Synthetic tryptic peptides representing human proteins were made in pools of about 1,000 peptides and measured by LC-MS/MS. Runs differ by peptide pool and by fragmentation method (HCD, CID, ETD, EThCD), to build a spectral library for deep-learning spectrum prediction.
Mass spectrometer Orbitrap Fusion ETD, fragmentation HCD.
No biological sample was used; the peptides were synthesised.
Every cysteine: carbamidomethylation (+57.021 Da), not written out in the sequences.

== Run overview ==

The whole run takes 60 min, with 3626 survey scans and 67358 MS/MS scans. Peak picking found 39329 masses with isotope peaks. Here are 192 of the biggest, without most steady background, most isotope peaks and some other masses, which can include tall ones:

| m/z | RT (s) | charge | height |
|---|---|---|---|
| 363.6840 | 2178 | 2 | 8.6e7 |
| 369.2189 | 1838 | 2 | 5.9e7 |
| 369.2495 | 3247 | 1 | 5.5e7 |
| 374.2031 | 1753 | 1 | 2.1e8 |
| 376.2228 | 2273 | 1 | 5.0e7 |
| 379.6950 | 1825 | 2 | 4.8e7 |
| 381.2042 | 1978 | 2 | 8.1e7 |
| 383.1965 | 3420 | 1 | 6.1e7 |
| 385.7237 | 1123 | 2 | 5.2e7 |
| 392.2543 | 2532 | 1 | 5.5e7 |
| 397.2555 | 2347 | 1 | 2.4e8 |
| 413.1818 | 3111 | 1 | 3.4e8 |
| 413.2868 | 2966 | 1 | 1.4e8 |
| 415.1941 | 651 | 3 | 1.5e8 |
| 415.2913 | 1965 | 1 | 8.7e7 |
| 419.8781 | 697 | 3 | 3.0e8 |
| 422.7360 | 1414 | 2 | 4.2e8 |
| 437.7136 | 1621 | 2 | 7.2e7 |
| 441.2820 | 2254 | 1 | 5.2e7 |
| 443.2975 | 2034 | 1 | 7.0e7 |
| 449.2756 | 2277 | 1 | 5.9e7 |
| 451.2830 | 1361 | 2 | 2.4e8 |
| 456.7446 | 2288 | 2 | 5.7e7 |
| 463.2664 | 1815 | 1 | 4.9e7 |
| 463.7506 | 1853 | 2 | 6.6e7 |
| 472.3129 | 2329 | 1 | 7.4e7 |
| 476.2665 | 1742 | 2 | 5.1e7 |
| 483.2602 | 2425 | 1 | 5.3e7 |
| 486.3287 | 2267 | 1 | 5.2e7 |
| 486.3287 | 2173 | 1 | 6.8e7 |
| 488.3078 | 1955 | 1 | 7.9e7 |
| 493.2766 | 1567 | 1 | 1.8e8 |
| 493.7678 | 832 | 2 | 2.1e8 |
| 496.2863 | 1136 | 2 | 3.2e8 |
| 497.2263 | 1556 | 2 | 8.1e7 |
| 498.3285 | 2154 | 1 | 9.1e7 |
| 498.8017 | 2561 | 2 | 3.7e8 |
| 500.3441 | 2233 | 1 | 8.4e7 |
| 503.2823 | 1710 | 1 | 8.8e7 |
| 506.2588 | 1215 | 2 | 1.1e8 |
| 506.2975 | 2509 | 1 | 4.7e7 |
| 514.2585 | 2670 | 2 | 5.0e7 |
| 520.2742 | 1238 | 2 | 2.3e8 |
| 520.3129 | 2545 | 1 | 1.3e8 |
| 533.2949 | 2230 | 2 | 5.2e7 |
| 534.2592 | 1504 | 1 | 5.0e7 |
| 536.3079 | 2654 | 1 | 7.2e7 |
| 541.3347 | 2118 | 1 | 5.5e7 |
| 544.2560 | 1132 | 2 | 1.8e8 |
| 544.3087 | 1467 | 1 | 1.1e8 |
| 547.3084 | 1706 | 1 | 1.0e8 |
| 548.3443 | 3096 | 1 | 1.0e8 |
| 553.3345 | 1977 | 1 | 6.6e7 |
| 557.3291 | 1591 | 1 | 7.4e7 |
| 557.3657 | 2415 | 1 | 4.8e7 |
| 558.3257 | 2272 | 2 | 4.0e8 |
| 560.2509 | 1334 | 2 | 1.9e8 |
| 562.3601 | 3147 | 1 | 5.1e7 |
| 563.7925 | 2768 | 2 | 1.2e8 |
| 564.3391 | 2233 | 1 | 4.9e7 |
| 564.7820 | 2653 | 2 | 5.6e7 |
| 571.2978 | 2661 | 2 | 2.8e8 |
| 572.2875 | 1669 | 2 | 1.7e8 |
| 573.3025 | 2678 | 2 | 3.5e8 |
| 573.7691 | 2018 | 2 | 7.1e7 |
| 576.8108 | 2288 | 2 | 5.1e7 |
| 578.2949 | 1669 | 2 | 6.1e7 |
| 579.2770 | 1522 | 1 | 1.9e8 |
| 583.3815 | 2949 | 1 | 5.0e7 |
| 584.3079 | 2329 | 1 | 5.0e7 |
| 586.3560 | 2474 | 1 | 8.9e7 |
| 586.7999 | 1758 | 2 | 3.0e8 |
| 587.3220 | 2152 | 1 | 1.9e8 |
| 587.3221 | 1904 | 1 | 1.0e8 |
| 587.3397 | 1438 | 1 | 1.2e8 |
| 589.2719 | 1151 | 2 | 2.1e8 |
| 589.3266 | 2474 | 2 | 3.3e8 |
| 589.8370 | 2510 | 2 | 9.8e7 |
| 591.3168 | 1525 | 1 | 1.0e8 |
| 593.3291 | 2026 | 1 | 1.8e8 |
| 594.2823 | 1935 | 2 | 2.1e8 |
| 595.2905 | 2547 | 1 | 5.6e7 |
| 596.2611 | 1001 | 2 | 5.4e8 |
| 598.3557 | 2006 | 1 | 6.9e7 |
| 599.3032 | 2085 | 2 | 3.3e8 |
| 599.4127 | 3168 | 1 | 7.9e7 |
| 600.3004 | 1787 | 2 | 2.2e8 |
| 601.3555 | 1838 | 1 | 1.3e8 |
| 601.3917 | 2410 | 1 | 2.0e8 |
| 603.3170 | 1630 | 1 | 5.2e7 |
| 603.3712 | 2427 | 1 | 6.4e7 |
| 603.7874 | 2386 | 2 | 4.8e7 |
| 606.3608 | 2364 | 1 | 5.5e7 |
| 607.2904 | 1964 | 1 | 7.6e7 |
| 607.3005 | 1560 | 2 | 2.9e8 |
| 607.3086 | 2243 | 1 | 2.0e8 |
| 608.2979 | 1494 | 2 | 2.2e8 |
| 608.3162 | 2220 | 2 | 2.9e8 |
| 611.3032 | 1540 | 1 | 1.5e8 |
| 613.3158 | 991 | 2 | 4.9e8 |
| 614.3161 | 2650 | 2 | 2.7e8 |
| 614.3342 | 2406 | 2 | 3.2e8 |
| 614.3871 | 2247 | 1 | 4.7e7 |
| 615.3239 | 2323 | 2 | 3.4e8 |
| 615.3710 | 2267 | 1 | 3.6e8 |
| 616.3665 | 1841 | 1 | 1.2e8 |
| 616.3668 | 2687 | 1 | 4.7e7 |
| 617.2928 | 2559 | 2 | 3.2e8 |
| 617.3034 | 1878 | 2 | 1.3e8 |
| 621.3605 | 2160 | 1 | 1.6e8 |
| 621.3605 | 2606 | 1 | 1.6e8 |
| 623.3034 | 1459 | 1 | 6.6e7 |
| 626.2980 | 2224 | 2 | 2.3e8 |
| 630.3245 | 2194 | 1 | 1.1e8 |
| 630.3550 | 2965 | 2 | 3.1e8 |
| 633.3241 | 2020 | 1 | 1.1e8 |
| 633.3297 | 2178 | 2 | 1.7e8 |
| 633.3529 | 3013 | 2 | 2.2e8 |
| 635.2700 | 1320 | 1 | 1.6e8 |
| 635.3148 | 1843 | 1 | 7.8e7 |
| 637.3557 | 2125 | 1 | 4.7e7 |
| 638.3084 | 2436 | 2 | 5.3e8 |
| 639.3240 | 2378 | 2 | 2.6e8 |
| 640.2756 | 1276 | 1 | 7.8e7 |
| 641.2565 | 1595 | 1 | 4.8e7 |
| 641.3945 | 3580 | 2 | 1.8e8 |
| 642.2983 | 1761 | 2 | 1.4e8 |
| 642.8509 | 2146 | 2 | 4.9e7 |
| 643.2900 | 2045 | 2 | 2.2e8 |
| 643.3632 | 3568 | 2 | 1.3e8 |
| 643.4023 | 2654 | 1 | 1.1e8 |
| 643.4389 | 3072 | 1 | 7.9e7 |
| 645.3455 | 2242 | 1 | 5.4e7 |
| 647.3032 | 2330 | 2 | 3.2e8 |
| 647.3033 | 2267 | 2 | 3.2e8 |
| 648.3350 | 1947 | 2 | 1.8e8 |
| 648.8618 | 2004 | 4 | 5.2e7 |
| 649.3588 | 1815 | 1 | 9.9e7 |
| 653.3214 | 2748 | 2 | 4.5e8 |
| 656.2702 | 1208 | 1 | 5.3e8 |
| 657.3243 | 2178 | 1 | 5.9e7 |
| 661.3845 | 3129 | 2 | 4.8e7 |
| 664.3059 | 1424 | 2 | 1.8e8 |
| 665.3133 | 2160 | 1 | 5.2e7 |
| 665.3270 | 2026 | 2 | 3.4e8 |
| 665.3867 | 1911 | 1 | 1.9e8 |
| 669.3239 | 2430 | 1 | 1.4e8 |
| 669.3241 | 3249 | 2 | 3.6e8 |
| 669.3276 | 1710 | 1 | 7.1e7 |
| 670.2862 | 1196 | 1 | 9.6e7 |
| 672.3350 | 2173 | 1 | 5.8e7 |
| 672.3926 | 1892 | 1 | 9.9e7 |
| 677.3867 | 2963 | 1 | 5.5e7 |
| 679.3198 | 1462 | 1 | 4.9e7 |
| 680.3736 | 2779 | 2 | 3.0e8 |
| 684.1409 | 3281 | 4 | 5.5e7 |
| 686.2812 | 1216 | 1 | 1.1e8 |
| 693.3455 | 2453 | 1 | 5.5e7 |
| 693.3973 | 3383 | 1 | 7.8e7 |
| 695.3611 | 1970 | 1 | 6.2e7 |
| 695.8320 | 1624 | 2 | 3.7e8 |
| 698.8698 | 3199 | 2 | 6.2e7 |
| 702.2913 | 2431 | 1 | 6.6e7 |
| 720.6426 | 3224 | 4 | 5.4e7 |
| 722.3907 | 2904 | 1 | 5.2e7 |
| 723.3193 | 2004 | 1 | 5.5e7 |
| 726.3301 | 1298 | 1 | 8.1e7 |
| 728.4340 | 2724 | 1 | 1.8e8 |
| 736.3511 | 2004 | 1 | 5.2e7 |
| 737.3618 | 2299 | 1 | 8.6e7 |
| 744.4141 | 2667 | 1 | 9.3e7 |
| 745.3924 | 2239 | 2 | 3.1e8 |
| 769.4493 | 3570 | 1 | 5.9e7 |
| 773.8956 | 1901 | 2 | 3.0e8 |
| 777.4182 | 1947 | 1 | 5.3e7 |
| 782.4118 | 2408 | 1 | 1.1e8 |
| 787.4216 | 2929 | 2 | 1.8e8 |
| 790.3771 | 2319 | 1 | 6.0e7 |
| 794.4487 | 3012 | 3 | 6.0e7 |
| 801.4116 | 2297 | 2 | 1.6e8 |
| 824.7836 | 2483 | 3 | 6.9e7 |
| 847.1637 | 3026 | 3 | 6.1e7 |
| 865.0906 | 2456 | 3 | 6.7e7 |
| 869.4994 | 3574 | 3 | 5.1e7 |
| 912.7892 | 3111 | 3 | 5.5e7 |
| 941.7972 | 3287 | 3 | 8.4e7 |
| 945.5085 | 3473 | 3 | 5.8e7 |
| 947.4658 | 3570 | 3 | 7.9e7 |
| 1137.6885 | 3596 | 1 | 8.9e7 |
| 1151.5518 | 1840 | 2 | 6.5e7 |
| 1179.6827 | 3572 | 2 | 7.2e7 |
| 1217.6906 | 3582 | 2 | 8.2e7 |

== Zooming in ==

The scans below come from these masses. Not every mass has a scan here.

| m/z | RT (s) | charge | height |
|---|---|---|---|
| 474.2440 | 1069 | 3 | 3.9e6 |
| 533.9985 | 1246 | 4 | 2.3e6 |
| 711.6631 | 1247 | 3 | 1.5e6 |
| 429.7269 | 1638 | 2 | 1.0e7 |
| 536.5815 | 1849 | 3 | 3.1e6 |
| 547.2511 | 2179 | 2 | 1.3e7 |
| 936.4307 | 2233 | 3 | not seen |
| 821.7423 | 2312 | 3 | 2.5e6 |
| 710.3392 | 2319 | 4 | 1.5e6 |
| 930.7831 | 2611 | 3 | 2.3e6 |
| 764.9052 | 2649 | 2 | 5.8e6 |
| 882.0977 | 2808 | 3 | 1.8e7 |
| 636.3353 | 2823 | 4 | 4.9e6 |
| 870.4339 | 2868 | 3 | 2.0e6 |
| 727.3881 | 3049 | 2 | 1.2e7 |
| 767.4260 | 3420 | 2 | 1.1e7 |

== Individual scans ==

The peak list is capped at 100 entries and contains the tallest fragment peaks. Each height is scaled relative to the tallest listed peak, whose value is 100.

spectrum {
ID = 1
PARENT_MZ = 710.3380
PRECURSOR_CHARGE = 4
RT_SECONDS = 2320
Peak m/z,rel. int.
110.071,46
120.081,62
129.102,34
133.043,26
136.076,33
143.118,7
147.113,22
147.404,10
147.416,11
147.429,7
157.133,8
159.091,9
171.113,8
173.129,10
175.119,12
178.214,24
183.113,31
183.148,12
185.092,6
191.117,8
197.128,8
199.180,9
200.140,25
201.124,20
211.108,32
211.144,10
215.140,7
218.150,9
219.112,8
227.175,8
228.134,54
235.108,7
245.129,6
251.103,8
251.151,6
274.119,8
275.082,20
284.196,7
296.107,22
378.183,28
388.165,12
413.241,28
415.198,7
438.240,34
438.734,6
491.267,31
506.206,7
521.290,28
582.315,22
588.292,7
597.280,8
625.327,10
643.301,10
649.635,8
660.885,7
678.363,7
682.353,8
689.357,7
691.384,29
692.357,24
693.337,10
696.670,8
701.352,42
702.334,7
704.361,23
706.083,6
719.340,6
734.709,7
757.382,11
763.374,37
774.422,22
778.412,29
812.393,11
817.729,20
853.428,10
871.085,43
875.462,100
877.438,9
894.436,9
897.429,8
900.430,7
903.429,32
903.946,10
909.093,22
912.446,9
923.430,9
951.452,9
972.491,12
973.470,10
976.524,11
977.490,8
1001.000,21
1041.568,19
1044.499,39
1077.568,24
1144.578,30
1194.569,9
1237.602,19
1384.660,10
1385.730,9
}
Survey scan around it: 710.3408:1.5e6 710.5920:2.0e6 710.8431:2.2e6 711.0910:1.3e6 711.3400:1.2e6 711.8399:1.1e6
ID: LNCYSLSGHTALHFCTTPSSILCAK (confidence 0.99)
Peaks accounted for:
m/z 110.071: H immonium
m/z 120.081: F immonium
m/z 129.102: y1-H2O
m/z 133.043: C(cam) immonium
m/z 136.076: Y immonium
m/z 147.113: y1
m/z 185.092: int. PS
m/z 199.180: int. IL-CO
m/z 200.140: a2
m/z 201.124: y2-NH3
m/z 211.108: b2-NH3
m/z 218.150: y2
m/z 227.175: int. IL
m/z 228.134: b2
m/z 251.103: int. YS
m/z 251.151: int. LH
m/z 274.119: int. LC
m/z 275.082: int. NC
m/z 378.183: y3
m/z 388.165: b3
m/z 438.240: y8++
m/z 438.734: y8++ isotope
m/z 491.267: y4
m/z 691.384: y6
m/z 696.670: y19+++
m/z 706.083: precursor-NH3++++
m/z 719.340: b13-NH3++
m/z 763.374: y21+++
m/z 778.412: y7
m/z 817.729: y22+++
m/z 853.428: y15++
m/z 871.085: y23+++
m/z 875.462: y8
m/z 903.946: y16++
m/z 909.093: y24+++
m/z 923.430: b16-NH3++
m/z 972.491: y17++
m/z 973.470: b17-H2O++
m/z 976.524: y9
m/z 1001.000: y18++
m/z 1044.499: y19++
m/z 1077.568: y10
m/z 1144.578: y21++
m/z 1237.602: y11
m/z 1384.660: y12

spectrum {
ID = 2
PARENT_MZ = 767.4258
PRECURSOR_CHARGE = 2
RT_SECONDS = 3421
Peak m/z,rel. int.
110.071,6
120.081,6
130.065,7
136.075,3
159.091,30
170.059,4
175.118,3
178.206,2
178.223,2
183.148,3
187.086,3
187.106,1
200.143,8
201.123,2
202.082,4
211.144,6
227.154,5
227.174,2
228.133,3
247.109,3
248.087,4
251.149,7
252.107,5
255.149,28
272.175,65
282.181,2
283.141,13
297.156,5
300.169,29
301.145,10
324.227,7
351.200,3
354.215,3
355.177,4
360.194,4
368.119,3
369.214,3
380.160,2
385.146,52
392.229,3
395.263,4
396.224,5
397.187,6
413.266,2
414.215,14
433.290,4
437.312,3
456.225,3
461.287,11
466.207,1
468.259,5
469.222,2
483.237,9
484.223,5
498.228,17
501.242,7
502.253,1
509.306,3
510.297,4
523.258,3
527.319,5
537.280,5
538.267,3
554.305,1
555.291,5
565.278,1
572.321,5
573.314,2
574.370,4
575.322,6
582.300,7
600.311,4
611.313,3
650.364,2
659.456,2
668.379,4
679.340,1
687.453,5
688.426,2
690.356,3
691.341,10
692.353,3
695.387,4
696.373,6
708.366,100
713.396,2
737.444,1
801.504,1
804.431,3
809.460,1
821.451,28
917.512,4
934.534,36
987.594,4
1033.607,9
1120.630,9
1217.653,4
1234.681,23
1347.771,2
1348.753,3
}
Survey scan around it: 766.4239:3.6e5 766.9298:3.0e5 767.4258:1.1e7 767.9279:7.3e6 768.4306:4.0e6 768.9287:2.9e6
ID: WLNSVLLPLLHND (confidence 0.99)
Peaks accounted for:
m/z 110.071: H immonium
m/z 159.091: W immonium
m/z 183.148: int. LP-CO
m/z 187.106: int. SV
m/z 200.143: int. LN-CO
m/z 202.082: int. NS
m/z 211.144: int. LP
m/z 227.174: int. LL
m/z 228.133: int. LN
m/z 248.087: y2
m/z 251.149: int. LH
m/z 252.107: int. HN
m/z 272.175: a2
m/z 283.141: int. NSV-H2O
m/z 300.169: b2
m/z 301.145: int. NSV
m/z 324.227: int. LLP
m/z 368.119: y3-NH3
m/z 385.146: y3
m/z 397.187: b3-NH3
m/z 414.215: b3
m/z 437.312: int. LLPL
m/z 461.287: int. PLLH
m/z 483.237: b4-H2O
m/z 484.223: b4-NH3
m/z 498.228: y4
m/z 501.242: b4
m/z 502.253: b4 isotope
m/z 572.321: a5
m/z 575.322: int. PLLHN
m/z 582.300: b5-H2O
m/z 600.311: b5
m/z 611.313: y5
m/z 690.356: y6-H2O
m/z 691.341: y6-NH3
m/z 692.353: y6-NH3 isotope
m/z 695.387: b6-H2O
m/z 696.373: b6-NH3
m/z 708.366: y6
m/z 713.396: b6
m/z 804.431: y7-NH3
m/z 809.460: b7-NH3
m/z 821.451: y7
m/z 917.512: y8-NH3
m/z 934.534: y8
m/z 1033.607: y9
m/z 1120.630: y10
m/z 1217.653: y11-NH3
m/z 1234.681: y11
m/z 1347.771: y12

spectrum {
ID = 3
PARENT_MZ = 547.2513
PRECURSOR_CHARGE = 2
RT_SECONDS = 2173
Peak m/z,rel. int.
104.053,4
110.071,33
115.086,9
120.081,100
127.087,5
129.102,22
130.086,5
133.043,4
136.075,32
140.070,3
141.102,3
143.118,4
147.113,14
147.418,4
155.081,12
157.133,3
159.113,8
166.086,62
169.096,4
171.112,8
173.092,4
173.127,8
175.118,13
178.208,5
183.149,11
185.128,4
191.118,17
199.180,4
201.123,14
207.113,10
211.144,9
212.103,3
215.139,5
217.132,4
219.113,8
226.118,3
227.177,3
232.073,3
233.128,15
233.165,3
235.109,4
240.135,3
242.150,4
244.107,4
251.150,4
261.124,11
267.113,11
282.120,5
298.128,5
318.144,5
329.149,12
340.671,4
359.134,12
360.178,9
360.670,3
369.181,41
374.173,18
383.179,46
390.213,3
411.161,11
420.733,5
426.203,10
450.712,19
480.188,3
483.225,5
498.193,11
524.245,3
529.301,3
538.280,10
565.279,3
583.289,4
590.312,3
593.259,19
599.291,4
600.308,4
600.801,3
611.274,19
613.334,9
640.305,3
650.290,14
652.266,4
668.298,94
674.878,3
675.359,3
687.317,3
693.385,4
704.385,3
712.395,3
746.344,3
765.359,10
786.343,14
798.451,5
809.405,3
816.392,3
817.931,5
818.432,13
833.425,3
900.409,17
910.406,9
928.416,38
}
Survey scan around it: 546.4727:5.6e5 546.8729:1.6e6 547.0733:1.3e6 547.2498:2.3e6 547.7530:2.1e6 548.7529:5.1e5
ID: GSHESLGPYF (confidence 0.99)
Peaks accounted for:
m/z 110.071: H immonium
m/z 120.081: F immonium
m/z 127.087: int. GP-CO
m/z 136.075: Y immonium
m/z 143.118: int. LG-CO
m/z 155.081: int. GP
m/z 166.086: y1
m/z 171.112: int. LG
m/z 173.127: int. SL-CO
m/z 201.123: int. SL
m/z 233.128: int. PY-CO
m/z 261.124: int. PY
m/z 267.113: int. HE
m/z 282.120: b3
m/z 318.144: int. GPY
m/z 329.149: y2
m/z 374.173: b8-H2O++
m/z 383.179: b8++
m/z 411.161: b4
m/z 426.203: y3
m/z 480.188: b5-H2O
m/z 483.225: y4
m/z 498.193: b5
m/z 583.289: a6
m/z 611.274: b6
m/z 640.305: a7
m/z 650.290: b7-H2O
m/z 668.298: b7
m/z 765.359: b8
m/z 900.409: a9
m/z 910.406: b9-H2O
m/z 928.416: b9

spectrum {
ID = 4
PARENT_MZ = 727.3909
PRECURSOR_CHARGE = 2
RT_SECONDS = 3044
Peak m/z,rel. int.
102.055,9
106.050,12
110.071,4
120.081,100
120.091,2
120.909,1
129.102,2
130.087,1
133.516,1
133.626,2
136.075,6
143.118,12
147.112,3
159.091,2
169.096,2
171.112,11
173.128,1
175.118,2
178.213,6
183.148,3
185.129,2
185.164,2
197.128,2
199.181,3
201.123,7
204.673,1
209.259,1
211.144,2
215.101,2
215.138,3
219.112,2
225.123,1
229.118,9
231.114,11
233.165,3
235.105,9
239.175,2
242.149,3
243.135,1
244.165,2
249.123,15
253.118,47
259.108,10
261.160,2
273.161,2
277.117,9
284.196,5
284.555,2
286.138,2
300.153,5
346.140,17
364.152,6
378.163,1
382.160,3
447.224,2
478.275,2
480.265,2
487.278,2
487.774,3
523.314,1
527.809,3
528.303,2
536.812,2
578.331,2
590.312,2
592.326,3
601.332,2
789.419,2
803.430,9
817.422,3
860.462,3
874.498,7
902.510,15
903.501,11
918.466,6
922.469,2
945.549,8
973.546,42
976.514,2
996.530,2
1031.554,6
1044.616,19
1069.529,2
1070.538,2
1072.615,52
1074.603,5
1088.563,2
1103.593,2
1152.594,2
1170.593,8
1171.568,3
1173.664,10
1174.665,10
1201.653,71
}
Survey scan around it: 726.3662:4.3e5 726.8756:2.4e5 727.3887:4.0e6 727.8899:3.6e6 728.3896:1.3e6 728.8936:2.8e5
ID: GLLTFRDVAVEFS (confidence 0.99)
Peaks accounted for:
m/z 102.055: E immonium
m/z 106.050: y1
m/z 120.081: F immonium
m/z 143.118: a2
m/z 171.112: b2
m/z 197.128: int. LT-H2O
m/z 201.123: int. VE-CO
m/z 215.101: int. DV
m/z 215.138: int. LT
m/z 229.118: int. VE
m/z 231.114: int. TF-H2O
m/z 235.105: y2-H2O
m/z 249.123: int. TF
m/z 253.118: y2
m/z 259.108: int. EF-H2O
m/z 277.117: int. EF
m/z 284.196: b3
m/z 286.138: int. DVA
m/z 300.153: int. AVE
m/z 364.152: y3-H2O
m/z 382.160: y3
m/z 447.224: int. AVEF
m/z 478.275: b9-H2O++
m/z 487.278: b9++
m/z 527.809: b10-H2O++
m/z 528.303: b10-NH3++
m/z 536.812: b10++
m/z 592.326: b11-H2O++
m/z 601.332: b11++
m/z 803.430: b7
m/z 902.510: b8
m/z 903.501: b8 isotope
m/z 922.469: y8
m/z 945.549: a9
m/z 973.546: b9
m/z 1044.616: a10
m/z 1069.529: y9
m/z 1070.538: y9 isotope
m/z 1072.615: b10
m/z 1170.593: y10
m/z 1173.664: a11
m/z 1174.665: a11 isotope
m/z 1201.653: b11

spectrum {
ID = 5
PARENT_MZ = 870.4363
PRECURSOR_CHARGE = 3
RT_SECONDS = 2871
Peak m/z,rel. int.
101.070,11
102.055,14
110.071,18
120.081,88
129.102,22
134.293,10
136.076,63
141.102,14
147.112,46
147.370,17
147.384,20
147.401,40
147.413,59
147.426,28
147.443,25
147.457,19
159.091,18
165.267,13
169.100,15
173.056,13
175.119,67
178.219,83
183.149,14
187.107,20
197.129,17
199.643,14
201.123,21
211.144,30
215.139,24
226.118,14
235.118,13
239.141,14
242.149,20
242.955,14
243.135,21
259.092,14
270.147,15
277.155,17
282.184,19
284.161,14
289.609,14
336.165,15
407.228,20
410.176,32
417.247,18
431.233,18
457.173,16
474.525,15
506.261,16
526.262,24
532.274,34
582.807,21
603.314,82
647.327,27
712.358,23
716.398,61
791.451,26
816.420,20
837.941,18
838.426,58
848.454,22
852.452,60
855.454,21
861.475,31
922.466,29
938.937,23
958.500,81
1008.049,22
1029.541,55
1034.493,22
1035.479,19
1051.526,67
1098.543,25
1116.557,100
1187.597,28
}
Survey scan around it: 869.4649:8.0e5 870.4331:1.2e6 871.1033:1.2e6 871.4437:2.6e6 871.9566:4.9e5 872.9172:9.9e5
ID: QHLQSSLQELEEASANQIADLER (confidence 0.90)
Peaks accounted for:
m/z 101.070: a1
m/z 102.055: E immonium
m/z 110.071: H immonium
m/z 175.119: y1
m/z 417.247: y3
m/z 506.261: y9-H2O++
m/z 526.262: b9++
m/z 532.274: y4
m/z 582.807: b10++
m/z 603.314: y5
m/z 647.327: b11++
m/z 716.398: y6
m/z 922.466: b8
m/z 938.937: b17-NH3++
m/z 958.500: y8
m/z 1029.541: y9
m/z 1034.493: b9-NH3
m/z 1035.479: b9-NH3 isotope
m/z 1051.526: b9
m/z 1098.543: y10-H2O
m/z 1116.557: y10
m/z 1187.597: y11

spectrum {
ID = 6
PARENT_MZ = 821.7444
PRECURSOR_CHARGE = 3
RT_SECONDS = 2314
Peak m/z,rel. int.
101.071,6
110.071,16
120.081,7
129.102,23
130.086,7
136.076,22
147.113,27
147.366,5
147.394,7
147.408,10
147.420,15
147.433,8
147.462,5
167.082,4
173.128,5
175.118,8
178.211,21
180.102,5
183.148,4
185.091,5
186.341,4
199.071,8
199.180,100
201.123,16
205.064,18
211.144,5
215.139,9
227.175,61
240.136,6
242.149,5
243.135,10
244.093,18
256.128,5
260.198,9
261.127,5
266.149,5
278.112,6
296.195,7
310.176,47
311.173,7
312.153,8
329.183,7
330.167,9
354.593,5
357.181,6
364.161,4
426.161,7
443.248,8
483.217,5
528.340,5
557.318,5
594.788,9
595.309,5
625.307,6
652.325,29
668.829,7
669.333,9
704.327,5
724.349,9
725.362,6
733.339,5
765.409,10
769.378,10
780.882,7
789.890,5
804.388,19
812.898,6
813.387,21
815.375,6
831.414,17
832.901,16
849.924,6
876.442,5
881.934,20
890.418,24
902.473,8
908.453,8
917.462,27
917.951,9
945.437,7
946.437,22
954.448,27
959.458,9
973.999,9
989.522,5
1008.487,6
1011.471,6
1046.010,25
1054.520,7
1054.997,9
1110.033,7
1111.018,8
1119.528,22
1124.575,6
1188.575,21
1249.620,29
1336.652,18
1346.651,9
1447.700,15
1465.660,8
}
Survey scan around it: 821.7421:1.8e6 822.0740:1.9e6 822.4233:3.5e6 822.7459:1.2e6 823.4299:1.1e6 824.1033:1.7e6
ID: ILESLQDGAAESPYSHLGGIDYK (confidence 0.90)
Peaks accounted for:
m/z 101.071: Q immonium
m/z 110.071: H immonium
m/z 129.102: y1-H2O
m/z 130.086: y1-NH3
m/z 136.076: Y immonium
m/z 147.113: y1
m/z 167.082: int. SP-H2O
m/z 173.128: int. SL-CO
m/z 185.091: int. SP
m/z 199.180: a2
m/z 201.123: int. SL
m/z 215.139: int. LE-CO
m/z 227.175: b2
m/z 242.149: int. LQ
m/z 243.135: int. LE
m/z 244.093: int. QD
m/z 261.127: y4-NH3++
m/z 310.176: y2
m/z 311.173: int. SLQ-H2O
m/z 312.153: int. LES-H2O
m/z 329.183: int. SLQ
m/z 330.167: int. LES
m/z 357.181: int. LQD
m/z 443.248: b4
m/z 595.309: y5
m/z 625.307: y11++
m/z 652.325: y6
m/z 668.829: y12++
m/z 669.333: y12++ isotope
m/z 724.349: y13-H2O++
m/z 733.339: y13++
m/z 765.409: y7
m/z 804.388: y15++
m/z 832.901: y16++
m/z 849.924: b16++
m/z 890.418: y17++
m/z 902.473: y8
m/z 945.437: y18-H2O++
m/z 954.448: y18++
m/z 989.522: y9
m/z 1011.471: b20-NH3++
m/z 1046.010: y20-NH3++
m/z 1054.520: y20++
m/z 1110.033: y21-H2O++
m/z 1249.620: y11
m/z 1336.652: y12
m/z 1447.700: y13-H2O
m/z 1465.660: y13

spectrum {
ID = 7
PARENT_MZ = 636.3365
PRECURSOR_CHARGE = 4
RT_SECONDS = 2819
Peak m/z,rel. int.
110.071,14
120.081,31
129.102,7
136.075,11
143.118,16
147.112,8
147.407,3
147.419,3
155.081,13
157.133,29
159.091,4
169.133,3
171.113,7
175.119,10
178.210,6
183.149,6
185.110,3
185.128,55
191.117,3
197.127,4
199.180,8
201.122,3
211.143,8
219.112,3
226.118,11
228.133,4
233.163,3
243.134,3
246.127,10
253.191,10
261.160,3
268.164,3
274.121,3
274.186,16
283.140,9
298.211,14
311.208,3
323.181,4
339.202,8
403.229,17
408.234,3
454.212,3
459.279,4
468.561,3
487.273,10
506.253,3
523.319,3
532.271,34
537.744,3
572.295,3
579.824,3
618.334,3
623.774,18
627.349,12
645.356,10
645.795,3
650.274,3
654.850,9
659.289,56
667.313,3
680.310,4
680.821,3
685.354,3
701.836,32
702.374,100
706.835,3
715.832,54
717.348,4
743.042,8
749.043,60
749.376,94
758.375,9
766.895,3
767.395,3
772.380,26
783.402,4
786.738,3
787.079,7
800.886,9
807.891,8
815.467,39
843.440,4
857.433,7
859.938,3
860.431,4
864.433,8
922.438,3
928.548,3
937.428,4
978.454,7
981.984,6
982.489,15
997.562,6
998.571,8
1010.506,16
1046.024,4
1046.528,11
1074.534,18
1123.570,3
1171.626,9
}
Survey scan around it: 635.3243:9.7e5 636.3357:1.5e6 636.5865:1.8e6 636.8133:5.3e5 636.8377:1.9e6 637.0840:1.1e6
ID: ALPGAGIPFWSHHGDAILGLEEVR (confidence 0.99)
Peaks accounted for:
m/z 110.071: H immonium
m/z 120.081: F immonium
m/z 143.118: int. GI-CO
m/z 155.081: int. PG
m/z 157.133: a2
m/z 159.091: W immonium
m/z 171.113: int. GI
m/z 175.119: y1
m/z 183.149: int. LP-CO
m/z 185.128: b2
m/z 211.143: int. LP
m/z 226.118: int. PGA
m/z 243.134: int. LE
m/z 246.127: int. WS-CO
m/z 268.164: int. LPG
m/z 274.121: int. WS
m/z 274.186: y2
m/z 283.140: int. PGAG
m/z 298.211: int. AIL
m/z 311.208: a4
m/z 323.181: y5++
m/z 339.202: b4
m/z 403.229: y3
m/z 408.234: y7++
m/z 532.271: y4
m/z 627.349: y5-H2O
m/z 645.356: y5
m/z 654.850: y12++
m/z 685.354: y6-NH3
m/z 702.374: y6
m/z 758.375: y14-NH3++
m/z 766.895: y14++
m/z 767.395: y14++ isotope
m/z 772.380: b15++
m/z 786.738: y22+++
m/z 787.079: y22+++ isotope
m/z 807.891: b16++
m/z 815.467: y7
m/z 859.938: y15++
m/z 860.431: y15++ isotope
m/z 864.433: b17++
m/z 928.548: y8
m/z 981.984: y17++
m/z 1171.626: y11

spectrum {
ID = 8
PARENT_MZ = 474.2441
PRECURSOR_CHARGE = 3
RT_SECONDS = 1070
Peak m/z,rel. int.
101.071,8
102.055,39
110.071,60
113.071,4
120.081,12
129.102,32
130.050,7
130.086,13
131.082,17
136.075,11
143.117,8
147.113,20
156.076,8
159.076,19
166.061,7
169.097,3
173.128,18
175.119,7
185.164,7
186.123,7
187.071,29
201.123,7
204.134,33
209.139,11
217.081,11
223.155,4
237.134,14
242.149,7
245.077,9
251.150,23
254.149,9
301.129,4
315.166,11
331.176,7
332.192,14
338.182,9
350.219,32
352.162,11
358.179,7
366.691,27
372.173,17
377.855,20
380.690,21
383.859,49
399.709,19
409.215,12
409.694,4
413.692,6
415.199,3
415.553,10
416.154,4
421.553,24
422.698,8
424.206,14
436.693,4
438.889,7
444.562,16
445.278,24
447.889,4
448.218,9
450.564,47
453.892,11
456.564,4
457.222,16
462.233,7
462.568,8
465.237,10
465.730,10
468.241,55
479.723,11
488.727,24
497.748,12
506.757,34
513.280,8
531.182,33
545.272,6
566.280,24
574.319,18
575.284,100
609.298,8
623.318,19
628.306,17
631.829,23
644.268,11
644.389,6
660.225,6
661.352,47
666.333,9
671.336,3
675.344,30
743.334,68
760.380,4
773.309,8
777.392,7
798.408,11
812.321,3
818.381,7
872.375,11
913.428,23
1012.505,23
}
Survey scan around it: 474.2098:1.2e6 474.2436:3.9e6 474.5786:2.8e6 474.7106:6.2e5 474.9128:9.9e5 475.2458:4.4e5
ID: ASLHVDHSELQGK (confidence 0.99)
Peaks accounted for:
m/z 101.071: Q immonium
m/z 102.055: E immonium
m/z 110.071: H immonium
m/z 129.102: y1-H2O
m/z 130.086: y1-NH3
m/z 131.082: a2
m/z 147.113: y1
m/z 159.076: b2
m/z 173.128: int. SL-CO
m/z 186.123: y2-H2O
m/z 201.123: int. SL
m/z 204.134: y2
m/z 209.139: int. HV-CO
m/z 217.081: int. SE
m/z 223.155: int. LH-CO
m/z 237.134: int. HV
m/z 242.149: int. LQ
m/z 251.150: int. LH
m/z 254.149: b3-H2O
m/z 315.166: y3-NH3
m/z 331.176: y6++
m/z 332.192: y3
m/z 338.182: int. SLH
m/z 350.219: int. LHV
m/z 352.162: int. HVD
m/z 380.690: b7++
m/z 383.859: y10+++
m/z 399.709: y7++
m/z 409.215: b4
m/z 415.199: b8-H2O++
m/z 421.553: y11+++
m/z 424.206: b8++
m/z 445.278: y4
m/z 448.218: y8-H2O++
m/z 450.564: y12+++
m/z 457.222: y8++
m/z 468.241: precursor-H2O+++
m/z 479.723: b9-H2O++
m/z 488.727: b9++
m/z 497.748: y9-H2O++
m/z 506.757: y9++
m/z 545.272: b10++
m/z 566.280: y10-H2O++
m/z 574.319: y5
m/z 575.284: y10++
m/z 609.298: b11++
m/z 623.318: b6
m/z 631.829: y11++
m/z 661.352: y6
m/z 666.333: y12-H2O++
m/z 675.344: y12++
m/z 760.380: b7
m/z 798.408: y7
m/z 913.428: y8
m/z 1012.505: y9

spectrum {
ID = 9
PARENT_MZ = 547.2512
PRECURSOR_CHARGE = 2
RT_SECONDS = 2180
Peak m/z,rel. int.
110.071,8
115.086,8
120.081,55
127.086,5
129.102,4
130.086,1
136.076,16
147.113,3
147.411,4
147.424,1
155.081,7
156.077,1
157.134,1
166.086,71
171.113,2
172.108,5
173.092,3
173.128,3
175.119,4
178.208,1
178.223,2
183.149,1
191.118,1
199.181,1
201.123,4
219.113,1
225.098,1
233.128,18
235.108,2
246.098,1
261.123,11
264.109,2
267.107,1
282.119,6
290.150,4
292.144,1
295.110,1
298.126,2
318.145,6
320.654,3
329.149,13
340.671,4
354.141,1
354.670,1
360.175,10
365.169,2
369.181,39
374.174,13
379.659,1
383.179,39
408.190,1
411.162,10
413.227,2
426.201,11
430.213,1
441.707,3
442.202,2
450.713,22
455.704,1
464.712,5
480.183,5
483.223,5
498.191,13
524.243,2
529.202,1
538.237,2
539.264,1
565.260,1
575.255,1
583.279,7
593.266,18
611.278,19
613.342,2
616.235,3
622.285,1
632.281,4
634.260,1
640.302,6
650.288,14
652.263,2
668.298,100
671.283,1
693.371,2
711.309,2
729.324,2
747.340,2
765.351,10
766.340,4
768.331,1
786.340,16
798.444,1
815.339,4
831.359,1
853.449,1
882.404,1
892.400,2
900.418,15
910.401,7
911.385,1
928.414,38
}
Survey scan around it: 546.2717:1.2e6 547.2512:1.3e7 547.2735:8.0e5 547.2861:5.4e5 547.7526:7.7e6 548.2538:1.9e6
The same precursor as scan 3 and at about the same time. Shared peaks include that scan's b7, b8, b8++, b9, y1, y2, y3 and y4.
ID: GSHESLGPYF (confidence 0.99)
Peaks accounted for:
m/z 110.071: H immonium
m/z 120.081: F immonium
m/z 127.086: int. GP-CO
m/z 136.076: Y immonium
m/z 155.081: int. GP
m/z 166.086: y1
m/z 171.113: int. LG
m/z 173.128: int. SL-CO
m/z 201.123: int. SL
m/z 225.098: int. SH
m/z 233.128: int. PY-CO
m/z 261.123: int. PY
m/z 264.109: b3-H2O
m/z 267.107: int. HE
m/z 282.119: b3
m/z 318.145: int. GPY
m/z 329.149: y2
m/z 354.141: int. SHE
m/z 374.174: b8-H2O++
m/z 383.179: b8++
m/z 408.190: y3-H2O
m/z 411.162: b4
m/z 426.201: y3
m/z 455.704: b9-H2O++
m/z 464.712: b9++
m/z 480.183: b5-H2O
m/z 483.223: y4
m/z 498.191: b5
m/z 583.279: a6
m/z 593.266: b6-H2O
m/z 611.278: b6
m/z 640.302: a7
m/z 650.288: b7-H2O
m/z 668.298: b7
m/z 747.340: b8-H2O
m/z 765.351: b8
m/z 900.418: a9
m/z 910.401: b9-H2O
m/z 928.414: b9

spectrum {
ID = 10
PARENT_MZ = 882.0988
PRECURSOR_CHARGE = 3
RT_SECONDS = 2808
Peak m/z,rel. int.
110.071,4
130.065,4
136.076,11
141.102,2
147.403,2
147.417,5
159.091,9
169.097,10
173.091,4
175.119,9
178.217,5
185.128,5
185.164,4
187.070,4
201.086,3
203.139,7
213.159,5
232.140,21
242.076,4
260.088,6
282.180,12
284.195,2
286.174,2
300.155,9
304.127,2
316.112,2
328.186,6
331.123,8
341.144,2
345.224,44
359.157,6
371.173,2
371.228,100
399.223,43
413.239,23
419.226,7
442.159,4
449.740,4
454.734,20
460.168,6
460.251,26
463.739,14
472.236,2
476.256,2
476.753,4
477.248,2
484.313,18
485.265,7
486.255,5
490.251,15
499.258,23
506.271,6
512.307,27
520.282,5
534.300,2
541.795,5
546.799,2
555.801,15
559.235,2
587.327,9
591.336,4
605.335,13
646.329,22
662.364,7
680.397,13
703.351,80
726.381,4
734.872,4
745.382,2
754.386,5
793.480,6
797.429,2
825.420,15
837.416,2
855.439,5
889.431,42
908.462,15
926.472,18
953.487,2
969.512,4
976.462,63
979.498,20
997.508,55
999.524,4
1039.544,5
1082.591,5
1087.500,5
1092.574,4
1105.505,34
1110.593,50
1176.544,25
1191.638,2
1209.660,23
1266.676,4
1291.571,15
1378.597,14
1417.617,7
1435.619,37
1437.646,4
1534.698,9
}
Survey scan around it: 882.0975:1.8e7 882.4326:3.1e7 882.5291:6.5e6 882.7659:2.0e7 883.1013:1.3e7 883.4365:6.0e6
ID: APLHSVGYTALVGSDAESWGWDLGR (confidence 0.99)
Peaks accounted for:
m/z 110.071: H immonium
m/z 136.076: Y immonium
m/z 141.102: a2
m/z 159.091: W immonium
m/z 169.097: b2
m/z 173.091: int. TA
m/z 175.119: y1
m/z 185.128: int. AL
m/z 185.164: int. LV-CO
m/z 187.070: int. DA
m/z 201.086: int. AE
m/z 213.159: int. LV
m/z 232.140: y2
m/z 242.076: int. GSD-H2O
m/z 260.088: int. GSD
m/z 282.180: b3
m/z 284.195: int. ALV
m/z 286.174: int. TAL
m/z 316.112: int. DAE
m/z 331.123: int. GSDA
m/z 345.224: y3
m/z 359.157: int. VGSD
m/z 454.734: b9-H2O++
m/z 460.251: y4
m/z 463.739: b9++
m/z 490.251: b10-H2O++
m/z 499.258: b10++
m/z 506.271: b5
m/z 534.300: int. PLHSV
m/z 546.799: b11-H2O++
m/z 555.801: b11++
m/z 587.327: b6-H2O
m/z 605.335: b6
m/z 646.329: y5
m/z 662.364: b7
m/z 703.351: y6
m/z 734.872: b15++
m/z 797.429: a8
m/z 825.420: b8
m/z 889.431: y7
m/z 908.462: b9-H2O
m/z 926.472: b9
m/z 969.512: a10
m/z 976.462: y8
m/z 979.498: b10-H2O
m/z 997.508: b10
m/z 1082.591: a11
m/z 1087.500: y9-H2O
m/z 1092.574: b11-H2O
m/z 1105.505: y9
m/z 1110.593: b11
m/z 1176.544: y10
m/z 1209.660: b12
m/z 1266.676: b13
m/z 1291.571: y11
m/z 1378.597: y12
m/z 1417.617: y13-H2O
m/z 1435.619: y13
m/z 1534.698: y14

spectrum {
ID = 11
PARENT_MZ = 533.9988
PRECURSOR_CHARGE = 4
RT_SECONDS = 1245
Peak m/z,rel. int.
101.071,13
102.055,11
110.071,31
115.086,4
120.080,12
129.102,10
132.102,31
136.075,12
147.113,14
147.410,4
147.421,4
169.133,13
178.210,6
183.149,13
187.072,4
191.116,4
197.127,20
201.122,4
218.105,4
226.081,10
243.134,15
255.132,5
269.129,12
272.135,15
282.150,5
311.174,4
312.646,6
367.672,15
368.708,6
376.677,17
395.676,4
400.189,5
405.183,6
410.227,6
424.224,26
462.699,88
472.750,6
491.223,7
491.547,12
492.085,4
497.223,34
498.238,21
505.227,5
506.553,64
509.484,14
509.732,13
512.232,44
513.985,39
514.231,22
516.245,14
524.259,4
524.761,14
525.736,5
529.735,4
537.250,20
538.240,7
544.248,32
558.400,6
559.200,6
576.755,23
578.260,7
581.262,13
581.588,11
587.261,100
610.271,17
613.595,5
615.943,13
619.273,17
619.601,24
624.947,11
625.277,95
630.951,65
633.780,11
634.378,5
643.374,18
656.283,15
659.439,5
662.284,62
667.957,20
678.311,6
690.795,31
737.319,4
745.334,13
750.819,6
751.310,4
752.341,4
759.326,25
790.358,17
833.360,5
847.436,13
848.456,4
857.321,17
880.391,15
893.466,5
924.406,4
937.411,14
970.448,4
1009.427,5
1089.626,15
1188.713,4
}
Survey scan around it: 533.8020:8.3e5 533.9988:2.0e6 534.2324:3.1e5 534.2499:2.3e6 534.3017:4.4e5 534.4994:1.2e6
ID: RDQHSQGDVENNHIENQL (confidence 0.99)
Peaks accounted for:
m/z 101.071: Q immonium
m/z 102.055: E immonium
m/z 110.071: H immonium
m/z 132.102: y1
m/z 243.134: y2-NH3
m/z 269.129: b4++
m/z 272.135: b2
m/z 312.646: b5++
m/z 367.672: b6-H2O++
m/z 376.677: b6++
m/z 400.189: b3
m/z 405.183: b7++
m/z 462.699: b8++
m/z 506.553: b13+++
m/z 512.232: b9++
m/z 529.735: precursor-NH3++++
m/z 537.250: b4
m/z 544.248: b14+++
m/z 576.755: b10++
m/z 587.261: b15+++
m/z 625.277: b16+++
m/z 633.780: b11++
m/z 667.957: b17+++
m/z 690.795: b12++
m/z 750.819: b13-NH3++
m/z 751.310: b13-NH3++ isotope
m/z 752.341: b6
m/z 759.326: b13++
m/z 790.358: y14-NH3++
m/z 880.391: b15++
m/z 937.411: b16++

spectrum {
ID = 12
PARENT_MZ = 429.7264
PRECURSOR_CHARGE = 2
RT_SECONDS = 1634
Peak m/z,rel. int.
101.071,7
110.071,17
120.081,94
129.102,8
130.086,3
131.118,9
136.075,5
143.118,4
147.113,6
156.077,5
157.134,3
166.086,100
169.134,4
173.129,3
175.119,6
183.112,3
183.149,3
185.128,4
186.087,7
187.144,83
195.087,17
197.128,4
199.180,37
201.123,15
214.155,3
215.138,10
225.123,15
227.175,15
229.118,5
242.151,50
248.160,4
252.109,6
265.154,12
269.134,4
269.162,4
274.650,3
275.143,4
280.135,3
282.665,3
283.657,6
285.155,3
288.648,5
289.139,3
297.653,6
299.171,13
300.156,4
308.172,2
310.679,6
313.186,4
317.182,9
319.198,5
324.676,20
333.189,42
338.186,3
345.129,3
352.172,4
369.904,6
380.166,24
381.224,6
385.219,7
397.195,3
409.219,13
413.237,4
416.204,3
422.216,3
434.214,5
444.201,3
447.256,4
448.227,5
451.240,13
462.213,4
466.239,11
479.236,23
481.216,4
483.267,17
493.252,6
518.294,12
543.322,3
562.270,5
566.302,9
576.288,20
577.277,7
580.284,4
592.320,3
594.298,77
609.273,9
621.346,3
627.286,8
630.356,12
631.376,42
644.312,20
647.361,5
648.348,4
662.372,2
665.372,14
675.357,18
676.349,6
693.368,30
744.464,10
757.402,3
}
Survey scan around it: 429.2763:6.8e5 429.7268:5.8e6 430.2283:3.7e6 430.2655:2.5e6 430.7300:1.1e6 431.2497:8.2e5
ID: TIGHGQVF (confidence 0.99)
Peaks accounted for:
m/z 101.071: Q immonium
m/z 110.071: H immonium
m/z 120.081: F immonium
m/z 166.086: y1
m/z 186.087: int. GQ
m/z 187.144: a2
m/z 195.087: int. GH
m/z 197.128: b2-H2O
m/z 215.138: b2
m/z 252.109: int. GHG
m/z 265.154: y2
m/z 285.155: int. GQV
m/z 288.648: b6-H2O++
m/z 289.139: b6-NH3++
m/z 297.653: b6++
m/z 308.172: int. IGH
m/z 338.186: b7-H2O++
m/z 380.166: int. GHGQ
m/z 381.224: a4
m/z 409.219: b4
m/z 422.216: int. HGQV
m/z 448.227: b5-H2O
m/z 466.239: b5
m/z 566.302: a6
m/z 576.288: b6-H2O
m/z 577.277: b6-NH3
m/z 594.298: b6
m/z 627.286: y6-NH3
m/z 644.312: y6
m/z 665.372: a7
m/z 675.357: b7-H2O
m/z 676.349: b7-NH3
m/z 693.368: b7
m/z 757.402: y7

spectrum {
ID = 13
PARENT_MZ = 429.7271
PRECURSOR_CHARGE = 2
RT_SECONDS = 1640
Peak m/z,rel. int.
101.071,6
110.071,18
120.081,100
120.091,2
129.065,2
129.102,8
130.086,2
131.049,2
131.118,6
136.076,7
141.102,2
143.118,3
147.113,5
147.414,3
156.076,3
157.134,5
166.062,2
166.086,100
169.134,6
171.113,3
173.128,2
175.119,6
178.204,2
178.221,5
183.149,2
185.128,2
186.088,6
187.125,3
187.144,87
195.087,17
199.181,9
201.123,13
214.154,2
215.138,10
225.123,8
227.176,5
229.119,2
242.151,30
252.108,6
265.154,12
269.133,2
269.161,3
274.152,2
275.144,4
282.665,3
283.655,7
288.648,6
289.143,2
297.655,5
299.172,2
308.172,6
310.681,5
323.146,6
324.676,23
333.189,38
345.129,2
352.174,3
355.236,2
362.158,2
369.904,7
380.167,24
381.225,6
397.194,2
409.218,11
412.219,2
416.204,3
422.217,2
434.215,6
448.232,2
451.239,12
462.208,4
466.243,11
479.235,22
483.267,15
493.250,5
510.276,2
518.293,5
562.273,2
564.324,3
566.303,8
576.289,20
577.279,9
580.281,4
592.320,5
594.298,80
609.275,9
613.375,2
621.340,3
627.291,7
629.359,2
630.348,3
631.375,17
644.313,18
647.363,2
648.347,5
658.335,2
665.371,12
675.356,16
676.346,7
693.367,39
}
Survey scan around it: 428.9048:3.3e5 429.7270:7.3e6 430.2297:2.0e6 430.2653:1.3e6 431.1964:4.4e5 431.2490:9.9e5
Same precursor as scan 12 and at about the same time. The peaks in common include scan 12's b4, b5, b6, b6++, b7, y1, y2 and y6.
ID: TIGHGQVF (confidence 0.99)
Peaks accounted for:
m/z 101.071: Q immonium
m/z 110.071: H immonium
m/z 120.081: F immonium
m/z 143.118: int. IG-CO
m/z 166.086: y1
m/z 171.113: int. IG
m/z 186.088: int. GQ
m/z 187.144: a2
m/z 195.087: int. GH
m/z 215.138: b2
m/z 252.108: int. GHG
m/z 265.154: y2
m/z 288.648: b6-H2O++
m/z 289.143: b6-NH3++
m/z 297.655: b6++
m/z 308.172: int. IGH
m/z 323.146: int. HGQ
m/z 380.167: int. GHGQ
m/z 381.225: a4
m/z 409.218: b4
m/z 422.217: int. HGQV
m/z 448.232: b5-H2O
m/z 466.243: b5
m/z 566.303: a6
m/z 576.289: b6-H2O
m/z 594.298: b6
m/z 627.291: y6-NH3
m/z 644.313: y6
m/z 665.371: a7
m/z 675.356: b7-H2O
m/z 676.346: b7-NH3
m/z 693.367: b7

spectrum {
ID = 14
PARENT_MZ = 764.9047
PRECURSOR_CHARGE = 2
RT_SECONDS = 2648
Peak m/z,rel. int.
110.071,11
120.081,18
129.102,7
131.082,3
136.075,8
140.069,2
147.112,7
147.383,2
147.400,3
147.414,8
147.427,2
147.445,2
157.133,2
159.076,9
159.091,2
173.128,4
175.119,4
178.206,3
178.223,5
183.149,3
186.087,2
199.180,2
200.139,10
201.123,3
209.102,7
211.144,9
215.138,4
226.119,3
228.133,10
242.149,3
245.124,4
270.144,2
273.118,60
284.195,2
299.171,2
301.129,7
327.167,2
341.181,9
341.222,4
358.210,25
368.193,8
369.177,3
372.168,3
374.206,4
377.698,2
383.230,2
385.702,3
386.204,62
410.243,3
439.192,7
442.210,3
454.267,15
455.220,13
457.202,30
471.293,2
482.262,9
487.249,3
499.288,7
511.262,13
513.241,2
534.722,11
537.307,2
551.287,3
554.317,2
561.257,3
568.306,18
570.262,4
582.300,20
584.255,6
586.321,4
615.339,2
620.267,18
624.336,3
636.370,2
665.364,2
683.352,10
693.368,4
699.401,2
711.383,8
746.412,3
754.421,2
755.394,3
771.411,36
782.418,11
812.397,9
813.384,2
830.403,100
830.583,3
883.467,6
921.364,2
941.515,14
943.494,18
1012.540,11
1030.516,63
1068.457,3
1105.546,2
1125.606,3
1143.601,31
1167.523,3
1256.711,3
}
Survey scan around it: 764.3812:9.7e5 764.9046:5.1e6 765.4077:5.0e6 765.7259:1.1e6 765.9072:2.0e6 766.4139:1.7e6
ID: SANLISIPIYHATE (confidence 0.99)
Peaks accounted for:
m/z 110.071: H immonium
m/z 131.082: a2
m/z 136.075: Y immonium
m/z 159.076: b2
m/z 173.128: int. IS-CO
m/z 183.149: int. IP-CO
m/z 186.087: int. AN
m/z 200.139: int. NL-CO
m/z 201.123: int. IS
m/z 209.102: int. HA
m/z 211.144: int. IP
m/z 228.133: int. NL
m/z 245.124: a3
m/z 273.118: b3
m/z 299.171: int. ANL
m/z 301.129: int. YH
m/z 341.222: int. NLI
m/z 358.210: a4
m/z 368.193: b4-H2O
m/z 369.177: b4-NH3
m/z 372.168: int. YHA
m/z 374.206: int. PIY
m/z 386.204: b4
m/z 439.192: y4-H2O
m/z 457.202: y4
m/z 471.293: a5
m/z 482.262: b5-NH3
m/z 499.288: b5
m/z 511.262: int. PIYH
m/z 568.306: b6-H2O
m/z 582.300: int. PIYHA
m/z 586.321: b6
m/z 620.267: y5
m/z 683.352: int. PIYHAT
m/z 699.401: b7
m/z 812.397: y7-H2O
m/z 830.403: y7
m/z 943.494: y8
m/z 1030.516: y9
m/z 1125.606: y10-H2O
m/z 1143.601: y10

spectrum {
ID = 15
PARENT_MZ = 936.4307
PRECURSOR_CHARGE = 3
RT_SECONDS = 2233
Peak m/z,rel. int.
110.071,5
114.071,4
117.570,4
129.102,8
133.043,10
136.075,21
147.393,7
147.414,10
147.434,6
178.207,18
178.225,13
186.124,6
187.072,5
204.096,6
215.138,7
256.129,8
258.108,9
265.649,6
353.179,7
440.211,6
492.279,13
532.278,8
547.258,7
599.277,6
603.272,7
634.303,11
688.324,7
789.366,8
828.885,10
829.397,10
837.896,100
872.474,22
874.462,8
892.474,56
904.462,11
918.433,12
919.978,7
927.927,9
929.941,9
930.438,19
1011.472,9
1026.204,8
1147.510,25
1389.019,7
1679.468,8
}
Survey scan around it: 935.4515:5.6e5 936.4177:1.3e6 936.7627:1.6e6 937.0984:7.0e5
ID: QEICPASYPSPPGYIFDNTNSQGHK (confidence 0.90)
Peaks accounted for:
m/z 110.071: H immonium
m/z 129.102: y1-H2O
m/z 133.043: C(cam) immonium
m/z 136.075: Y immonium
m/z 256.129: int. PAS
m/z 258.108: b2
m/z 353.179: b3-H2O
m/z 599.277: int. PSPPGY
m/z 603.272: int. PASYPS
m/z 789.366: y14++
m/z 828.885: y15-H2O++
m/z 829.397: y15-H2O++ isotope
m/z 837.896: y15++
m/z 929.941: y17++
m/z 930.438: y17++ isotope
m/z 1011.472: y18++
m/z 1147.510: y10

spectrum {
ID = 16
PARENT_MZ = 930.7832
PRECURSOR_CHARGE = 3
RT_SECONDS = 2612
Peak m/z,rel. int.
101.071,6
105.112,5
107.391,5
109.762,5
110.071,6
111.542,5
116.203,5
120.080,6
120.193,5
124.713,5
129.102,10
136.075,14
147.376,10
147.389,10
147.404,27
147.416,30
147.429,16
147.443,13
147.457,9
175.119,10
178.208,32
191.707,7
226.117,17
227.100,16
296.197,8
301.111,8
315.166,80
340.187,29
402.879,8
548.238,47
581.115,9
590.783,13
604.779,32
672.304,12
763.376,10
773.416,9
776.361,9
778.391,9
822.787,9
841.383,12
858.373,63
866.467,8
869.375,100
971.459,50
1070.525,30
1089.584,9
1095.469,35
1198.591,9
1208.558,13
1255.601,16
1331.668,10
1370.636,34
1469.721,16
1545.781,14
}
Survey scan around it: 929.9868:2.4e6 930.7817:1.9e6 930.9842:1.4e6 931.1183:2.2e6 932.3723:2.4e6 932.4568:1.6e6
ID: CLAGHCGIPELIVN[Deamidated]GQVIGENYGYR (confidence 0.90)
Peaks accounted for:
m/z 101.071: Q immonium
m/z 110.071: H immonium
m/z 136.075: Y immonium
m/z 175.119: y1
m/z 227.100: int. PE
m/z 301.111: int. N[Deamidated]GQ
m/z 340.187: int. IPE
m/z 548.238: b10++
m/z 590.783: y10-H2O++
m/z 604.779: b11++
m/z 672.304: y5
m/z 841.383: a8
m/z 858.373: y7
m/z 869.375: b8
m/z 971.459: y8
m/z 1070.525: y9
m/z 1095.469: b10
m/z 1198.591: y10
m/z 1208.558: b11
m/z 1255.601: y11
m/z 1370.636: y12

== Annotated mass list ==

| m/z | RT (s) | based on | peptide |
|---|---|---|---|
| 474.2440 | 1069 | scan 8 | ASLHVDHSELQGK |
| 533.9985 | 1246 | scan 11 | RDQHSQGDVENNHIENQL |
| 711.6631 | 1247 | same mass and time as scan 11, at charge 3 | RDQHSQGDVENNHIENQL |
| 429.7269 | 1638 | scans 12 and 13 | TIGHGQVF |
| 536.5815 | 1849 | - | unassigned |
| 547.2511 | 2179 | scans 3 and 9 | GSHESLGPYF |
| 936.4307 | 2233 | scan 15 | QEICPASYPSPPGYIFDNTNSQGHK |
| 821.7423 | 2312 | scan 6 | ILESLQDGAAESPYSHLGGIDYK |
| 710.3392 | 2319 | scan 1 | LNCYSLSGHTALHFCTTPSSILCAK |
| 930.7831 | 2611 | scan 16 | CLAGHCGIPELIVN[Deamidated]GQVIGENYGYR |
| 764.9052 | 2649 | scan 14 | SANLISIPIYHATE |
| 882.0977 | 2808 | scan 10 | APLHSVGYTALVGSDAESWGWDLGR |
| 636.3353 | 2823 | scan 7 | ALPGAGIPFWSHHGDAILGLEEVR |
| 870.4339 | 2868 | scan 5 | QHLQSSLQELEEASANQIADLER |
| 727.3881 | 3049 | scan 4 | GLLTFRDVAVEFS |
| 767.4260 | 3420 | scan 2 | WLNSVLLPLLHND |